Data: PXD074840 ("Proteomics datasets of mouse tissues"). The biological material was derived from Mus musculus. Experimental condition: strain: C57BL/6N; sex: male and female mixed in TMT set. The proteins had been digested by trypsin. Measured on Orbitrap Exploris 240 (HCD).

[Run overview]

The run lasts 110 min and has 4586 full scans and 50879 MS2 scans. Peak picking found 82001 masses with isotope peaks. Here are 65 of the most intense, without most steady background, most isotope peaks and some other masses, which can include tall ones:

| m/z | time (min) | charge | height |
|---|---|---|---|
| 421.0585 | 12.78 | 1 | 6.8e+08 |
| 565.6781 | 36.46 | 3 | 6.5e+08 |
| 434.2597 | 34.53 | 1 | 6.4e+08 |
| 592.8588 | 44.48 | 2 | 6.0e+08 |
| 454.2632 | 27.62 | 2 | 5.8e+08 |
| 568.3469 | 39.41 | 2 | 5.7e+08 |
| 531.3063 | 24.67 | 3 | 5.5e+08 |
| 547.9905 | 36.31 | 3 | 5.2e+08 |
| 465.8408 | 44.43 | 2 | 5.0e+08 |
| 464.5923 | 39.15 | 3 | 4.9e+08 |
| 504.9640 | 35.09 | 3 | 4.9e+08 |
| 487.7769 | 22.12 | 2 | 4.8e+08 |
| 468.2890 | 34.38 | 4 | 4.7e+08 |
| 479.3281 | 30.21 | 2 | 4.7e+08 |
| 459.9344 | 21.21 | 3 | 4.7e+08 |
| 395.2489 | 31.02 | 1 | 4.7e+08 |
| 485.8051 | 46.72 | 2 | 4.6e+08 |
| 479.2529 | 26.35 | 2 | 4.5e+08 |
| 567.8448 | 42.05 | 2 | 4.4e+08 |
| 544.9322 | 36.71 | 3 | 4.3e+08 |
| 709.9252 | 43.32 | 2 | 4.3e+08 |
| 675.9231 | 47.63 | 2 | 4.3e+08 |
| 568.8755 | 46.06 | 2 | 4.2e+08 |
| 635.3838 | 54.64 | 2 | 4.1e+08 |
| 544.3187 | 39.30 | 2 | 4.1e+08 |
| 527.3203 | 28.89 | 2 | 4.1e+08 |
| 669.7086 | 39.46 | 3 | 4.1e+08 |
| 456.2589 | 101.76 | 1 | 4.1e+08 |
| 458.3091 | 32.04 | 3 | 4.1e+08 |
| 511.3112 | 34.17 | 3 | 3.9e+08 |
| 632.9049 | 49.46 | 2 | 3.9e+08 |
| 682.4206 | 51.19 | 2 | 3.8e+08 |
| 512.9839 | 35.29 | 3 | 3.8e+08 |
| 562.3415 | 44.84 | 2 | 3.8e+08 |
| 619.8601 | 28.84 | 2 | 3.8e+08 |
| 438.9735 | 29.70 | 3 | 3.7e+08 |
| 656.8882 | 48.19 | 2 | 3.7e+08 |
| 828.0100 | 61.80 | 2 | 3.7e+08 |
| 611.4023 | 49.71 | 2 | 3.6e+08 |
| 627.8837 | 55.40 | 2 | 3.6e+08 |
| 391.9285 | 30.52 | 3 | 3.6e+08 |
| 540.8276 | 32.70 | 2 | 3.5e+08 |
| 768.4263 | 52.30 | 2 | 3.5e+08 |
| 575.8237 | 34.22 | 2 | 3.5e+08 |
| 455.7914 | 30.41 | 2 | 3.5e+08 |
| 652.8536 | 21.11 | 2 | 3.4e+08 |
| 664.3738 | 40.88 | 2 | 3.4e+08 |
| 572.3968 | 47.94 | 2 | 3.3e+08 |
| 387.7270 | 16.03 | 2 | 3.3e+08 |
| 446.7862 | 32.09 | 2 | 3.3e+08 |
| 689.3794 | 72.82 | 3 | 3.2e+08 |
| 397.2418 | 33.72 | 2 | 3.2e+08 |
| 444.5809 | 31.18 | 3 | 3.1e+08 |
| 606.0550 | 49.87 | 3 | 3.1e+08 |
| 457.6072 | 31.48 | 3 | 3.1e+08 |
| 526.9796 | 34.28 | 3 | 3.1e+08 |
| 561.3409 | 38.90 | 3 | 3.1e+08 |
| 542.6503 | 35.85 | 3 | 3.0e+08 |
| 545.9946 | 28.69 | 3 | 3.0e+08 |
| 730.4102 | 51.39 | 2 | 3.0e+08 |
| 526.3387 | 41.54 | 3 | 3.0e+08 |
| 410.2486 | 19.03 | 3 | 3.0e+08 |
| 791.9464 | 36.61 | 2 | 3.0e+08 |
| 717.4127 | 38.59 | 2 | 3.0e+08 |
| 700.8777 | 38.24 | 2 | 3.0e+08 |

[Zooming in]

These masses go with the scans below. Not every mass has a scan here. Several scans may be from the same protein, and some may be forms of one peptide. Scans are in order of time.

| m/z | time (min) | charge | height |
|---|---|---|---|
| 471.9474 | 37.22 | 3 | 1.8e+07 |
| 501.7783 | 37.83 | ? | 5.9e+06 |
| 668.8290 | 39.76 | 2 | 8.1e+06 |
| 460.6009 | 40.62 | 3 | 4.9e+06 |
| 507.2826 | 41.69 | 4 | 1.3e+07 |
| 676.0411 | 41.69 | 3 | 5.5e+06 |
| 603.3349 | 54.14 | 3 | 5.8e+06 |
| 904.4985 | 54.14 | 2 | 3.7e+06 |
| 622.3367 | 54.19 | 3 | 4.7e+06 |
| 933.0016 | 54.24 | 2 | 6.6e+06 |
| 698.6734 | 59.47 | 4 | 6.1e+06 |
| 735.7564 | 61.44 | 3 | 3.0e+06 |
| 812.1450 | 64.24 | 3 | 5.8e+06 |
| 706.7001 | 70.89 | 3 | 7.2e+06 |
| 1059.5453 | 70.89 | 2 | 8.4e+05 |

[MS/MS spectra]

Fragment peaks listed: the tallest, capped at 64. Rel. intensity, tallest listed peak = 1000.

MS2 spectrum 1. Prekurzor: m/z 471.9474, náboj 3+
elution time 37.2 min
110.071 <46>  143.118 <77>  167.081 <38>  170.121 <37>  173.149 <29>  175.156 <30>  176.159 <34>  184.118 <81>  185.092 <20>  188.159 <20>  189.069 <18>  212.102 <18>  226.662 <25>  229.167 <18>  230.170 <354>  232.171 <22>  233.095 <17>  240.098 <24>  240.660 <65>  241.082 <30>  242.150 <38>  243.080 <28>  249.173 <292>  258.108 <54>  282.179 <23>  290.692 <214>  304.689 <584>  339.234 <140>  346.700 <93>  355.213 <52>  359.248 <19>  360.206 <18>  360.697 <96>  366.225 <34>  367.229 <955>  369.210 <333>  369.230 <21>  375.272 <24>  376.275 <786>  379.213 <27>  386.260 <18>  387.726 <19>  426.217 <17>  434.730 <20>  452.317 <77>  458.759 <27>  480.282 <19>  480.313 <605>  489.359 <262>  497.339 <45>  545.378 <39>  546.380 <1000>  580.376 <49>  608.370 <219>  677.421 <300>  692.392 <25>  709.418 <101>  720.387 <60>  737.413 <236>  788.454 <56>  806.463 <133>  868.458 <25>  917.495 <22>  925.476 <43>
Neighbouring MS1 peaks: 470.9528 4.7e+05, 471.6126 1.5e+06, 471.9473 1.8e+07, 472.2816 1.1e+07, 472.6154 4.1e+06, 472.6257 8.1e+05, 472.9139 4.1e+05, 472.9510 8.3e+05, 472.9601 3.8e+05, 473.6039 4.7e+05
Ion assignments:
y3+: 546.380
b1+: 367.229
y1+: 376.275
b2+: 480.313
b3++: 304.689
intact tag: 230.170
b4++: 369.210
y4+: 677.421
y2+: 489.359
b4+: 737.413
b3+: 608.370
a1+: 339.234
y5+: 806.463
a4+: 709.418
b4-NH3++: 360.697
b1++: 184.118
a2+: 452.317
b2++: 240.660
b4-NH3+: 720.387
y5-H2O+: 788.454
QE internal: 258.108
a3+: 580.376
Imm-H: 110.071
b6+: 925.476
LQ internal: 242.150
y6-H2O++: 458.759
b5+: 868.458
QE-H2O internal: 240.098
y6-NH3+: 917.495
b5++: 434.730
y1-NH3+: 359.248
b4-H2O++: 360.206
MG internal: 189.069
b5-NH3++: 426.217
Ranking:
1. (+229.16)-HLQEMGLK(+229.16) (99%)
From: Alanine--glyoxylate aminotransferase (Agxt, O35423)

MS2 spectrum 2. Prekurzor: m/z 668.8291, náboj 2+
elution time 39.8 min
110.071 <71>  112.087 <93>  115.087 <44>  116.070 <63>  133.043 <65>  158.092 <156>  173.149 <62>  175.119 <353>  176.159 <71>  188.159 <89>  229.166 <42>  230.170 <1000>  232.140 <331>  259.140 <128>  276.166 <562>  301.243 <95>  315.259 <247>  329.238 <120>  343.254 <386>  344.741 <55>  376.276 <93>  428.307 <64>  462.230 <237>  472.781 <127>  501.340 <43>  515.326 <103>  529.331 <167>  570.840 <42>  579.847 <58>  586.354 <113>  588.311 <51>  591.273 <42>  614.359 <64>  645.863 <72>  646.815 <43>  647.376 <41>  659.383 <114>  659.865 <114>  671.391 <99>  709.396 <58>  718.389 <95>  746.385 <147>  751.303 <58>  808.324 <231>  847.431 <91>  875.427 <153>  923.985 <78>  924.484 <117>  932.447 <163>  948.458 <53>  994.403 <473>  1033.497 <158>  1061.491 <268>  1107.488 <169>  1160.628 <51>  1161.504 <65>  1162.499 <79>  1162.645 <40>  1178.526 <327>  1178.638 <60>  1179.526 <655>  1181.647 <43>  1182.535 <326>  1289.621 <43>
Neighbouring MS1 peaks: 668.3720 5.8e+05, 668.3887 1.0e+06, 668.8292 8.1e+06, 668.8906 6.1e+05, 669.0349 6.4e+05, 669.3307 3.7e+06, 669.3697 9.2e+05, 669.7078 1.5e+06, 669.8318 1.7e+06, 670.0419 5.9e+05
Ion assignments:
intact tag: 230.170
y2+: 276.166
y8+: 994.403
b1+: 343.254
y1+: 175.119
b7+: 1061.491
a1+: 315.259
y4+: 462.230
y7+: 808.324
b2+: 529.331
b6+: 932.447
a7+: 1033.497
y1-NH3+: 158.092
b5+: 875.427
b4+: 746.385
y2-NH3+: 259.140
b3+: 586.354
a4+: 718.389
Imm-R-NH3: 112.087
a5+: 847.431
Imm-C(cam): 133.043
y6+: 751.303
a2+: 501.340
y5+: 591.273
Ranking:
1. (+229.16)-LWGC(+57.02)EGETR (99%)
From: Alanine--glyoxylate aminotransferase (Agxt, O35423)

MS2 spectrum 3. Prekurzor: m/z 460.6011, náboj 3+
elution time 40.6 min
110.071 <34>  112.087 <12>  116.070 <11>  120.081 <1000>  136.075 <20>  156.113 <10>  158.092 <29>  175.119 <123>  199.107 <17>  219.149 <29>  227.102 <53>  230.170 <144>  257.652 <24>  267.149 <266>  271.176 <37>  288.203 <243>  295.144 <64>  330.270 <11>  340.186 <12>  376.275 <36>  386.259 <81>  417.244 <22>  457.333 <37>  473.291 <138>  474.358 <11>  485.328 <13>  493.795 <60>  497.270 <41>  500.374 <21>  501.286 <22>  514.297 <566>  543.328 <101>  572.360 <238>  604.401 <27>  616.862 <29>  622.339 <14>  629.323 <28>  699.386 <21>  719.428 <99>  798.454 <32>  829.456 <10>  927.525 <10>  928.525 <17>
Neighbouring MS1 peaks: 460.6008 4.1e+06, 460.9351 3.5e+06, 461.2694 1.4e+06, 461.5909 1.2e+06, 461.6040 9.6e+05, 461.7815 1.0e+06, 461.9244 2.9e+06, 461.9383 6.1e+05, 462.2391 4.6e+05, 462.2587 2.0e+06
Ion assignments:
Imm-F: 120.081
y4+: 514.297
a2+: 267.149
y2+: 288.203
VK(+229.16)D internal: 572.360
intact tag: 230.170
K(+229.16)D internal: 473.291
y1+: 175.119
y7++: 543.328
FVK(+229.16)D internal: 719.428
b2+: 295.144
y6++: 493.795
PE internal: 227.102
y4-NH3+: 497.270
VK(+229.16) internal: 457.333
y2-NH3+: 271.176
y8++: 616.862
y1-NH3+: 158.092
y5+: 629.323
FVK(+229.16) internal: 604.401
y4++: 257.652
y3+: 417.244
K(+229.16)DPE internal: 699.386
PE-CO internal: 199.107
PEI internal: 340.186
Imm-R-NH3: 112.087
Ranking:
1. FFVK(+229.16)DPEIR (99%)
From: Alanine--glyoxylate aminotransferase (Agxt, O35423)

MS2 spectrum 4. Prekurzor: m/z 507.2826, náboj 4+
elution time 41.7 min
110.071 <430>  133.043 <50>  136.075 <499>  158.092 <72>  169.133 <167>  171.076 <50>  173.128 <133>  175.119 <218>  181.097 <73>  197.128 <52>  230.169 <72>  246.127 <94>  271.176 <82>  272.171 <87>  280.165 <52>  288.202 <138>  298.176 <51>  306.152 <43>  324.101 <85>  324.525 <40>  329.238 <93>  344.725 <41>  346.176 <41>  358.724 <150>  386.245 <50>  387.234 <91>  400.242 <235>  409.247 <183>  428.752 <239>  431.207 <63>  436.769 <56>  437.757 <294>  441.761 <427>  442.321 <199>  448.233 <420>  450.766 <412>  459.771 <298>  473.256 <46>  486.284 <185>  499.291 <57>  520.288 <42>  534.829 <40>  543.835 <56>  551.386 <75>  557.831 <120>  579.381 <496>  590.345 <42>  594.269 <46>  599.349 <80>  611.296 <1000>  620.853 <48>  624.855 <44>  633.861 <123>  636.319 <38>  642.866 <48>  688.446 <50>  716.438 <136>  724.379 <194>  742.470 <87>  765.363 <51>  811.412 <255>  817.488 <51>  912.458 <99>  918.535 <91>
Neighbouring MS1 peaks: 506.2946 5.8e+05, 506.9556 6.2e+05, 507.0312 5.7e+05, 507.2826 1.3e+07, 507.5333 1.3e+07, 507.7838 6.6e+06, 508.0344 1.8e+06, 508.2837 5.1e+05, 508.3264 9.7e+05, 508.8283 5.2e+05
Ion assignments:
y4+: 611.296
Imm-Y: 136.075
b3+: 579.381
Imm-H: 110.071
y3+: 448.233
b6-H2O++: 450.766
b6++: 459.771
y6+: 811.412
b5-H2O++: 400.242
y1+: 175.119
b2+: 442.321
y5+: 724.379
b5++: 409.247
PV-CO internal: 169.133
b4++: 358.724
y2+: 288.202
b4+: 716.438
b8++: 557.831
y7+: 912.458
b1+: 329.238
b6+: 918.535
YC(+57.02) internal: 324.101
y2-NH3+: 271.176
b9-H2O++: 599.349
a3+: 551.386
y1-NH3+: 158.092
intact tag: 230.169
y3-NH3+: 431.207
b7-H2O++: 499.291
PV internal: 197.128
TPV-H2O internal: 280.165
TPV internal: 298.176
b5+: 817.488
a4+: 688.446
Imm-C(cam): 133.043
b10-H2O++: 642.866
y4-NH3+: 594.269
y4++: 306.152
Ranking:
1. (+229.16)-VIHHTTPVTSLYC(+57.02)LR (99%)
From: Alanine--glyoxylate aminotransferase (Agxt, O35423)

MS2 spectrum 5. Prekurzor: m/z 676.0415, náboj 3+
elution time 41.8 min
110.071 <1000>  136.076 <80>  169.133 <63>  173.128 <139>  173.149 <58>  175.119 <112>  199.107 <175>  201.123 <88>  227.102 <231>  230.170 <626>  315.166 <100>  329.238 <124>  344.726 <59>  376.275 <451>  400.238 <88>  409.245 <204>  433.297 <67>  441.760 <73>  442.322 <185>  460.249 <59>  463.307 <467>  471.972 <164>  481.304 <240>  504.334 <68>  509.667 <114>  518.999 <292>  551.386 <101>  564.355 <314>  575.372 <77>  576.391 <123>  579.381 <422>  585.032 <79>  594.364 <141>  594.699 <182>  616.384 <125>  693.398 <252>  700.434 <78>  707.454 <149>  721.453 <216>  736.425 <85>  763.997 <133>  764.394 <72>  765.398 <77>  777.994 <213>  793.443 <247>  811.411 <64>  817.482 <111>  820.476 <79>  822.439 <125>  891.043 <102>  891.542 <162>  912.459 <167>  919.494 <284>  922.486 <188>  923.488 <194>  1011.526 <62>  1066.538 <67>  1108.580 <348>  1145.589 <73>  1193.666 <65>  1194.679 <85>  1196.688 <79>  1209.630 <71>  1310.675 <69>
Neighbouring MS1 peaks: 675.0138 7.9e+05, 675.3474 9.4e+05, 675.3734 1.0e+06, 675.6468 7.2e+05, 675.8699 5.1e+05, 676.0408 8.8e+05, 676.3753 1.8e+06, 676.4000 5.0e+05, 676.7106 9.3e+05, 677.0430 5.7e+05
Same neutral mass as scan 4, in a different charge state and at about the same time. The peaks in common include that scan's b1+, b2+, b3+, b5+, b5++, y1+, y6+ and y7+.
Ion assignments:
Imm-H: 110.071
intact tag: 230.170
b3+: 579.381
y9+: 1108.580
b5++: 409.245
b2+: 442.322
y7+: 912.459
b1+: 329.238
y1+: 175.119
b5+: 817.482
a3+: 551.386
b5-H2O++: 400.238
Imm-Y: 136.076
y10+: 1209.630
y11+: 1310.675
y6+: 811.411
y8+: 1011.526
Ranking:
1. (+229.16)-VIHHTTPVTSLYC(+57.02)LR (99%)
From: Alanine--glyoxylate aminotransferase (Agxt, O35423)

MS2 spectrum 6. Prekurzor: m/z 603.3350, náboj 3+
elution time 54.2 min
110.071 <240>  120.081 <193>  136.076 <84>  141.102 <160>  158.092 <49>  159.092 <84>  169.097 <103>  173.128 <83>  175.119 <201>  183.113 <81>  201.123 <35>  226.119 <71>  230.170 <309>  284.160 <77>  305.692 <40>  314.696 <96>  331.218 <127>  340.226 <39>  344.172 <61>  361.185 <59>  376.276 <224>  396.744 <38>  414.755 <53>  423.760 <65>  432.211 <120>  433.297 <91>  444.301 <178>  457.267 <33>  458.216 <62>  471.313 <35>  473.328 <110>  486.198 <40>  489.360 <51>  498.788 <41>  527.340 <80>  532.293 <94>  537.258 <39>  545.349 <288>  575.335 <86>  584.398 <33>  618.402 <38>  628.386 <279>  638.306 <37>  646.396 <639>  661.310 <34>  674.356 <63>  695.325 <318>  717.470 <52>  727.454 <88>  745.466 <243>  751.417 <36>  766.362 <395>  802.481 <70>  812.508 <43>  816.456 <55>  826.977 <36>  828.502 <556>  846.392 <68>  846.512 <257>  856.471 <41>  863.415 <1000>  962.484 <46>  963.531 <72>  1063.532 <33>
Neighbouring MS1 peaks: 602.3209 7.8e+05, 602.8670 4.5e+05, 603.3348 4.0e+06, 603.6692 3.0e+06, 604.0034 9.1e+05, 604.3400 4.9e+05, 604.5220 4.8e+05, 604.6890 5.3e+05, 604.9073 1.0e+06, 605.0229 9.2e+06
Ion assignments:
y7+: 863.415
b4+: 646.396
b6-H2O+: 828.502
y6+: 766.362
y5+: 695.325
intact tag: 230.170
b3+: 545.349
b4-H2O+: 628.386
b6+: 846.512
b5+: 745.466
y1+: 175.119
b2+: 444.301
PA-CO internal: 141.102
b1+: 331.218
y7++: 432.211
PA internal: 169.097
b5-H2O+: 727.454
Imm-Y: 136.076
Imm-W: 159.092
TV-CO internal: 173.128
TV-H2O internal: 183.113
b3-H2O+: 527.340
PAG internal: 226.119
y7-NH3+: 846.392
y3-NH3+: 458.216
y2-NH3+: 344.172
a5+: 717.470
y1-NH3+: 158.092
y8+: 962.484
a4+: 618.402
y4+: 638.306
TV internal: 201.123
y9+: 1063.532
Ranking:
1. (+229.16)-TITTVTVPAGYNWR (99%)
From: Alanine--glyoxylate aminotransferase (Agxt, O35423)

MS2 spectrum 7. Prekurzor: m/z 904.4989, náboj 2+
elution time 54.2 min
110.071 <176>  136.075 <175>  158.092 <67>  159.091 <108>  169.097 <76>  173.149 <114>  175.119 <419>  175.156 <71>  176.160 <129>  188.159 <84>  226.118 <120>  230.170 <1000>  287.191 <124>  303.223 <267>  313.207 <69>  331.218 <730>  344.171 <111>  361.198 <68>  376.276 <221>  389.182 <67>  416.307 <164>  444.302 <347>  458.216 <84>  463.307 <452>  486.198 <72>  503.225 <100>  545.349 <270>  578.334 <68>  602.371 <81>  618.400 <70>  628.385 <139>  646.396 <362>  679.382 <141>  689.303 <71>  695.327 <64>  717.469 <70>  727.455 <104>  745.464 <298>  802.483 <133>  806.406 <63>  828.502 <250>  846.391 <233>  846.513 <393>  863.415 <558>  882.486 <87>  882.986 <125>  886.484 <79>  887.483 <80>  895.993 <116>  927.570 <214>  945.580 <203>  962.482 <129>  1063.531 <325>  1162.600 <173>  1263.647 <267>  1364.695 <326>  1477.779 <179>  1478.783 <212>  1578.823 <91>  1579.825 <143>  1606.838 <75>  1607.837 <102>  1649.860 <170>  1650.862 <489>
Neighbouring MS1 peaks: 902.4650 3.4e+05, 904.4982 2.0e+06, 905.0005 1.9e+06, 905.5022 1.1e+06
The same neutral mass as scan 6, at another charge and at about the same time. Shared peaks include that scan's b4+, b5+, b6+, y1+, y5+, y7+, y8+ and y9+.
Ion assignments:
intact tag: 230.170
b1+: 331.218
y7+: 863.415
y1+: 175.119
b6+: 846.513
b4+: 646.396
b2+: 444.302
y12+: 1364.695
y9+: 1063.531
b5+: 745.464
b3+: 545.349
a1+: 303.223
y11+: 1263.647
b6-H2O+: 828.502
y7-NH3+: 846.391
b7-H2O+: 927.570
y13+ M+1: 1478.783
b7+: 945.580
y13+: 1477.779
Imm-Y: 136.075
y10+: 1162.600
a2+: 416.307
b4-H2O+: 628.385
y8+: 962.482
PAG internal: 226.118
precursor-NH3++: 895.993
y2-NH3+: 344.171
Imm-W: 159.091
b5-H2O+: 727.455
PAGYN internal: 503.225
y3-NH3+: 458.216
PA internal: 169.097
PAGYNW internal: 689.303
a5+: 717.469
a4+: 618.400
y2+: 361.198
PAGY internal: 389.182
y1-NH3+: 158.092
y5+: 695.327
Ranking:
1. (+229.16)-TITTVTVPAGYNWR (99%)
From: Alanine--glyoxylate aminotransferase (Agxt, O35423)

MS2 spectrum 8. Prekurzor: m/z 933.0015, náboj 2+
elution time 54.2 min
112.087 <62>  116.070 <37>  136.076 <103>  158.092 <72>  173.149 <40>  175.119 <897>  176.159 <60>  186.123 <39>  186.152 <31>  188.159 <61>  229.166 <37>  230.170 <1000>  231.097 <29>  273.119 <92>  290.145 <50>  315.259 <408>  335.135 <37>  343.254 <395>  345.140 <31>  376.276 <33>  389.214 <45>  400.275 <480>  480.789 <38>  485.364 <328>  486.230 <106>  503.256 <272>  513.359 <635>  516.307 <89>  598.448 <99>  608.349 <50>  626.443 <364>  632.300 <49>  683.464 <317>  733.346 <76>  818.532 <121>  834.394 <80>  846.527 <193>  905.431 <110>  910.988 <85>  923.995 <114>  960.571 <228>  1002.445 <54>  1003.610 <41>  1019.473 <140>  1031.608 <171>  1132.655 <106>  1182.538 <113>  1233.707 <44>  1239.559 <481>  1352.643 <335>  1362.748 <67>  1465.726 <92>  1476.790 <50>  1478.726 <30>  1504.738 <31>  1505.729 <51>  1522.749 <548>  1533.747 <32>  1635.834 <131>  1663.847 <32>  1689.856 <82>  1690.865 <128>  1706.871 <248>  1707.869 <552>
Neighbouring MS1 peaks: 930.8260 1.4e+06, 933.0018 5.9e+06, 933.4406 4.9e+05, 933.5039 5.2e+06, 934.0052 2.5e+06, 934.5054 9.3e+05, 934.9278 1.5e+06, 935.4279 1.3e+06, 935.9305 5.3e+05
Ion assignments:
intact tag: 230.170
y1+: 175.119
b3+: 513.359
y14+: 1522.749
y11+: 1239.559
b2+: 400.275
a1+: 315.259
b1+: 343.254
b4+: 626.443
y12+: 1352.643
a3+: 485.364
b5+: 683.464
y4+: 503.256
b7+: 960.571
b6+: 846.527
b8+: 1031.608
y9+: 1019.473
a6+: 818.532
precursor-H2O++: 923.995
y10+: 1182.538
y8+: 905.431
y4-NH3+: 486.230
b9+: 1132.655
Imm-Y: 136.076
a4+: 598.448
y2-NH3+: 273.119
y13+: 1465.726
y7+: 834.394
y6+: 733.346
y1-NH3+: 158.092
b11+: 1362.748
Imm-R-NH3: 112.087
y9-NH3+: 1002.445
y14-NH3+: 1505.729
y2+: 290.145
b12+: 1476.790
y5+: 632.300
y3+: 389.214
b10+: 1233.707
a8+: 1003.610
GYN internal: 335.135
TEN internal: 345.140
y14-H2O+: 1504.738
TE internal: 231.097
Ranking:
1. (+229.16)-IGLLGYNATTENVDR (99%)
From: Alanine--glyoxylate aminotransferase (Agxt, O35423)

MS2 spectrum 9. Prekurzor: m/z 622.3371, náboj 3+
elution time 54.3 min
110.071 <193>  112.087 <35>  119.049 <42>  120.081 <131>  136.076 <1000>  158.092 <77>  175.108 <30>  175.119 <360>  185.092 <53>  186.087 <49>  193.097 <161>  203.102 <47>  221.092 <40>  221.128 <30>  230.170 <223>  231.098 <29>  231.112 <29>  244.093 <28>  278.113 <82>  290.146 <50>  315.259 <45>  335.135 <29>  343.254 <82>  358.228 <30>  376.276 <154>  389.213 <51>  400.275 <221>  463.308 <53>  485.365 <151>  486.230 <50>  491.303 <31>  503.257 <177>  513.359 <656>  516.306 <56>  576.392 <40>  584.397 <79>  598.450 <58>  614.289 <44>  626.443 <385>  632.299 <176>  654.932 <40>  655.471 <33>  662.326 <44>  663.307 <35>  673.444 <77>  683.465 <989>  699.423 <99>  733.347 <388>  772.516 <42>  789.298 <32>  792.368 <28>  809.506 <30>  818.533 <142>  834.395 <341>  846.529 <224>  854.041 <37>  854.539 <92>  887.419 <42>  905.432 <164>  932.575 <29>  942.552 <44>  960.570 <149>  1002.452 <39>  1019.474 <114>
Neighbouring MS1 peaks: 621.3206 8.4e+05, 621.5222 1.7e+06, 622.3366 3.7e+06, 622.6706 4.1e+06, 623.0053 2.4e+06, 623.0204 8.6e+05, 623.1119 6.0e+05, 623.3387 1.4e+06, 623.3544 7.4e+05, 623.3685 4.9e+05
The same neutral mass as scan 8, at another charge and at about the same time. The peaks in common include scan 8's y2+, y3+, y4+, y5+, y6+, y7+, y8+ and y9+.
Ion assignments:
Imm-Y: 136.076
b5+: 683.465
b3+: 513.359
y6+: 733.347
b4+: 626.443
y1+: 175.119
y7+: 834.395
b6+: 846.529
intact tag: 230.170
b2+: 400.275
y4+: 503.257
y5+: 632.299
y8+: 905.432
GY-CO internal: 193.097
a3+: 485.365
b7+: 960.570
a6+: 818.533
y9+: 1019.474
YN internal: 278.113
b1+: 343.254
y1-NH3+: 158.092
a4+: 598.450
TT-H2O internal: 185.092
y3+: 389.213
y2+: 290.146
y4-NH3+: 486.230
NA internal: 186.087
TT internal: 203.102
a1+: 315.259
y5-H2O+: 614.289
b7-H2O+: 942.552
y8-H2O+: 887.419
GY internal: 221.092
y9-NH3+: 1002.452
Imm-R-NH3: 112.087
a5+: 655.471
TT-CO internal: 175.108
TE internal: 231.098
a7+: 932.575
GYN internal: 335.135
EN internal: 244.093
Ranking:
1. (+229.16)-IGLLGYNATTENVDR (99%)
From: Alanine--glyoxylate aminotransferase (Agxt, O35423)

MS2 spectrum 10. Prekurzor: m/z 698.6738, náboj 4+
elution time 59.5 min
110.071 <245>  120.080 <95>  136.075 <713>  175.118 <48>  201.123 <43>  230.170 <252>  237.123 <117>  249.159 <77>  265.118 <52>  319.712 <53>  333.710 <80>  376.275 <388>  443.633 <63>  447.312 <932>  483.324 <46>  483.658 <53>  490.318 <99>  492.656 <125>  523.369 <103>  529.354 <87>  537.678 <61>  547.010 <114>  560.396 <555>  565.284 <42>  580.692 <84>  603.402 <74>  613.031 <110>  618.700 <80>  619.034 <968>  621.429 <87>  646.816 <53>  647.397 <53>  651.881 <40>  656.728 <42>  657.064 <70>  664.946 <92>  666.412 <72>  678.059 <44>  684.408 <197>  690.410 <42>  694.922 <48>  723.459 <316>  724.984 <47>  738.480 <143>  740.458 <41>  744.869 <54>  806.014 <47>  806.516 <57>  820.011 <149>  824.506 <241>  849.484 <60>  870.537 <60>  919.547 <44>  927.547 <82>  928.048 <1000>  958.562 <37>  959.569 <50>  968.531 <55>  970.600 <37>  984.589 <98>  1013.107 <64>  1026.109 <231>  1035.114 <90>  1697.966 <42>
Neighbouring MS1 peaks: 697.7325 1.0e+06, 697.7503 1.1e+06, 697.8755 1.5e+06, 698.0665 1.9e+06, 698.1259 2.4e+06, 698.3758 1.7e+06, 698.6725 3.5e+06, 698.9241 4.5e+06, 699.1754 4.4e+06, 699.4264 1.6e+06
Ion assignments:
b10++: 928.048
b10+++: 619.034
y2+: 447.312
Imm-Y: 136.075
y3+: 560.396
y1+: 376.275
y4+: 723.459
intact tag: 230.170
y5+: 824.506
b12-H2O++: 1026.109
b8++: 820.011
b7++: 738.480
b7+++: 492.656
YT-CO internal: 237.123
b8+++: 547.010
b3++: 523.369
b11++: 984.589
Imm-F: 120.080
b6++: 664.946
b12++: 1035.114
b5++: 621.429
b9+++: 580.692
b11+++ M+1: 657.064
b6+++: 443.633
b9++: 870.537
YT internal: 265.118
b11+++: 656.728
b12+++: 690.410
Ranking:
1. (+229.16)-K(+229.16)TK(+229.16)PVSFYTDITYLAK(+229.16) (99%)
From: Alanine--glyoxylate aminotransferase (Agxt, O35423)

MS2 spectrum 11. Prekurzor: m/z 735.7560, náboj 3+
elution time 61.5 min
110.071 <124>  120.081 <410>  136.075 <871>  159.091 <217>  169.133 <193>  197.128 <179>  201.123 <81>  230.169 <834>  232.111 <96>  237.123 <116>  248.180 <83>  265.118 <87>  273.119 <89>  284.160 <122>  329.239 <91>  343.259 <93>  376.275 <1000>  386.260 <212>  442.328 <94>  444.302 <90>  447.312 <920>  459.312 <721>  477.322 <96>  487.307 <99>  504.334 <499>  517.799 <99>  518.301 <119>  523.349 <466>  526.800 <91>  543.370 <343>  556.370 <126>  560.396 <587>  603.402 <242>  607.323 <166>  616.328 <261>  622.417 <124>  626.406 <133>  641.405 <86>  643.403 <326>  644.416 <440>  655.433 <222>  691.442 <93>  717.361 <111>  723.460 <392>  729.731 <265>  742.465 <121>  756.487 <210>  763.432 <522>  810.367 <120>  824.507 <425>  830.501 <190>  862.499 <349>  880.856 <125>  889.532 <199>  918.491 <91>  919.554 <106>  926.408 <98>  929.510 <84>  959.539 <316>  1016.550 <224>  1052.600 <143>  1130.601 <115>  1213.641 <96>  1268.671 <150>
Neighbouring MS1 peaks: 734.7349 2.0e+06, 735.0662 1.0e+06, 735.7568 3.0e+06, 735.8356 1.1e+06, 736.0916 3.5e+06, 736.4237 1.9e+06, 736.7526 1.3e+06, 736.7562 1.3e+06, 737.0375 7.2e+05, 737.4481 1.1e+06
Compared with scan 10, this peptide measures about 586.42 Da lighter. Recurring here: that scan's y1+, y2+, y3+, y4+ and y5+. Shifted by that mass, divided by the ion's charge: that scan's b8++ to 526.800 (b7++ here).
Ion assignments:
y1+: 376.275
y2+: 447.312
Imm-Y: 136.075
intact tag: 230.169
b2+: 459.312
y3+: 560.396
y5+: 824.507
Imm-F: 120.081
y4+: 723.460
y3-NH3+: 543.370
b4+: 655.433
b6+: 889.532
PV-CO internal: 169.133
PV internal: 197.128
b9+: 1268.671
b7+: 1052.600
b3+: 556.370
PVS internal: 284.160
b5+: 742.465
y7-NH3++: 518.301
YT-CO internal: 237.123
b7-H2O++: 517.799
b7++: 526.800
YT internal: 265.118
Ranking:
1. TK(+229.16)PVSFYTDITYLAK(+229.16) (99%)
From: Alanine--glyoxylate aminotransferase (Agxt, O35423)

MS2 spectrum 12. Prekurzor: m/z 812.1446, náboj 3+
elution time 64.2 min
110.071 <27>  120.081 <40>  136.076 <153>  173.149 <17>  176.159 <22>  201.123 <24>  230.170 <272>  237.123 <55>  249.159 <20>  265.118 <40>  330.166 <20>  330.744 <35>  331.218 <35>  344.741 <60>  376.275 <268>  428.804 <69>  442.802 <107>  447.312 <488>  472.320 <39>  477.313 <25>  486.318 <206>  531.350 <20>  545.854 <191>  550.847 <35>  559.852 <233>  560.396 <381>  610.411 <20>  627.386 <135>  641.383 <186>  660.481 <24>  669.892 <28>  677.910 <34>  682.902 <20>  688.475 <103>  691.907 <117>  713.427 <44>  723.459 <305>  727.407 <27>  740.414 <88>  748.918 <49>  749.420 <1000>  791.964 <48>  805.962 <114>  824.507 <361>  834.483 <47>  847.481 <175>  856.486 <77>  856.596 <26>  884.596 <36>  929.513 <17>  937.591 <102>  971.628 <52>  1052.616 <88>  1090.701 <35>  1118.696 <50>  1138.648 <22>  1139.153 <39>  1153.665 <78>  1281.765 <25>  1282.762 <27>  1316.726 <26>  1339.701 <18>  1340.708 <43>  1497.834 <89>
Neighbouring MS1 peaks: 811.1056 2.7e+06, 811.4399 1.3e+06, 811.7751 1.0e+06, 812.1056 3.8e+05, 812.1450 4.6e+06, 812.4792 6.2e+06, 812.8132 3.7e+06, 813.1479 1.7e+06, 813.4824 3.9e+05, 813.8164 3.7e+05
Relative to scan 11, the neutral mass is about 229.17 Da heavier. The peaks in common include that scan's y1+, y2+, y3+, y4+ and y5+. Shifted by that mass: that scan's b2+ to 688.475, b4+ to 884.596, b5+ to 971.628, b6+ to 1118.696, b7+ to 1281.765.
Ion assignments:
b9++: 749.420
y2+: 447.312
y3+: 560.396
y5+: 824.507
y4+: 723.459
intact tag: 230.170
y1+: 376.275
b6++: 559.852
b5++: 486.318
b7++: 641.383
b11-H2O++: 847.481
Imm-Y: 136.076
b8++: 691.907
b10++: 805.962
b4++: 442.802
b2+: 688.475
y6+: 937.591
b9+: 1497.834
b9-H2O++: 740.414
y7+: 1052.616
y8+: 1153.665
b11++: 856.486
b2++: 344.741
YT-CO internal: 237.123
b5+: 971.628
b6+: 1118.696
Imm-F: 120.081
YT internal: 265.118
b4+: 884.596
b1+: 331.218
b6-H2O++: 550.847
a6+: 1090.701
b7+ M+1: 1282.762
y9+: 1316.726
a4+: 856.596
b5-H2O++: 477.313
b7+: 1281.765
a2+: 660.481
TDI internal: 330.166
b8-H2O++: 682.902
b12-NH3++: 929.513
Ranking:
1. (+229.16)-TK(+229.16)PVSFYTDITYLAK(+229.16) (99%)
From: Alanine--glyoxylate aminotransferase (Agxt, O35423)

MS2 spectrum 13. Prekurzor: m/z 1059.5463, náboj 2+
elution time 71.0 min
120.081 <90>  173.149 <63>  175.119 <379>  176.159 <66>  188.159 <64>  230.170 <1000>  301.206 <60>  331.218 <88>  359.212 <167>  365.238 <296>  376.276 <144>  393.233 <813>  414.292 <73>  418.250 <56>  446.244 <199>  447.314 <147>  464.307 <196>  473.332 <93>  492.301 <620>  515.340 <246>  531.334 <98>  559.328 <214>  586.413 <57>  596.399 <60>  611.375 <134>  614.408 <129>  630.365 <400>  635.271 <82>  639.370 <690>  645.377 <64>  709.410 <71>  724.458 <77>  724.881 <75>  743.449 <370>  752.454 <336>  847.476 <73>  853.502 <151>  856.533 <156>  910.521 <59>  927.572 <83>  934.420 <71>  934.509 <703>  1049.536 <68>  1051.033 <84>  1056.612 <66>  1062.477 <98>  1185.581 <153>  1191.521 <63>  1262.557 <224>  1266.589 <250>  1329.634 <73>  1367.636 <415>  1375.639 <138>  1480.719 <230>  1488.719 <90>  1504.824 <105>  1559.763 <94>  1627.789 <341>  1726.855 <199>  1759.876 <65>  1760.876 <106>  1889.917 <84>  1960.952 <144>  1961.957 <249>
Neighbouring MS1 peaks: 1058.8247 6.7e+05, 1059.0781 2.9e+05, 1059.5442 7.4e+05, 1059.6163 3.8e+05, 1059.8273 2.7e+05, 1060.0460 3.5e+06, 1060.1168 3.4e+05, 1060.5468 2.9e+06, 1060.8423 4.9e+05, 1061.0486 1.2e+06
Ion assignments:
intact tag: 230.170
b4+: 630.365
y1+: 175.119
b5+: 743.449
y10+: 1262.557
b3+: 559.328
b2+: 446.244
b1+: 359.212
b6+: 856.533
y11+: 1375.639
y15+ M+1: 1760.876
a3+: 531.334
y8+: 1062.477
y13+: 1559.763
y12+: 1488.719
a1+: 331.218
precursor-NH3++: 1051.033
b7+: 927.572
y4+: 635.271
y7+: 934.420
b8+: 1056.612
y15+: 1759.876
y9+: 1191.521
a2+: 418.250
Ranking:
1. (+229.16)-ESLALIAEQGLENC(+57.02)WR (99%)
From: Alanine--glyoxylate aminotransferase (Agxt, O35423)

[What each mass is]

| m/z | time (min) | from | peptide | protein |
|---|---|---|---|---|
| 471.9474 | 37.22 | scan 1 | (+229.16)-HLQEMGLK(+229.16) | Agxt |
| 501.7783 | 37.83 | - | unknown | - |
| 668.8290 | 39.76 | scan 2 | (+229.16)-LWGC(+57.02)EGETR | Agxt |
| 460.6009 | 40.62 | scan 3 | FFVK(+229.16)DPEIR | Agxt |
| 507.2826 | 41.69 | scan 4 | (+229.16)-VIHHTTPVTSLYC(+57.02)LR | Agxt |
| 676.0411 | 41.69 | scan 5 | (+229.16)-VIHHTTPVTSLYC(+57.02)LR | Agxt |
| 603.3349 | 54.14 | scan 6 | (+229.16)-TITTVTVPAGYNWR | Agxt |
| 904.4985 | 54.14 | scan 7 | (+229.16)-TITTVTVPAGYNWR | Agxt |
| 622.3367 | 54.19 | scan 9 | (+229.16)-IGLLGYNATTENVDR | Agxt |
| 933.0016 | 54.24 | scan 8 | (+229.16)-IGLLGYNATTENVDR | Agxt |
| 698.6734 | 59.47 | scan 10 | (+229.16)-K(+229.16)TK(+229.16)PVSFYTDITYLAK(+229.16) | Agxt |
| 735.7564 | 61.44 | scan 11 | TK(+229.16)PVSFYTDITYLAK(+229.16) | Agxt |
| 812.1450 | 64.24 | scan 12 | (+229.16)-TK(+229.16)PVSFYTDITYLAK(+229.16) | Agxt |
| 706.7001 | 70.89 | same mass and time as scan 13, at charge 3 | (+229.16)-ESLALIAEQGLENC(+57.02)WR | Agxt |
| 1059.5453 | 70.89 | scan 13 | (+229.16)-ESLALIAEQGLENC(+57.02)WR | Agxt |

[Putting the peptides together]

- Scans 1, 2, 3, 4, 5, 6, 7, 8, 9, 10, 11, 12 and 13: 9 peptides of Alanine--glyoxylate aminotransferase (Agxt, O35423). These scans cover residues 256-311, 323-339, 342-355 and 383-397 of its 414 residues.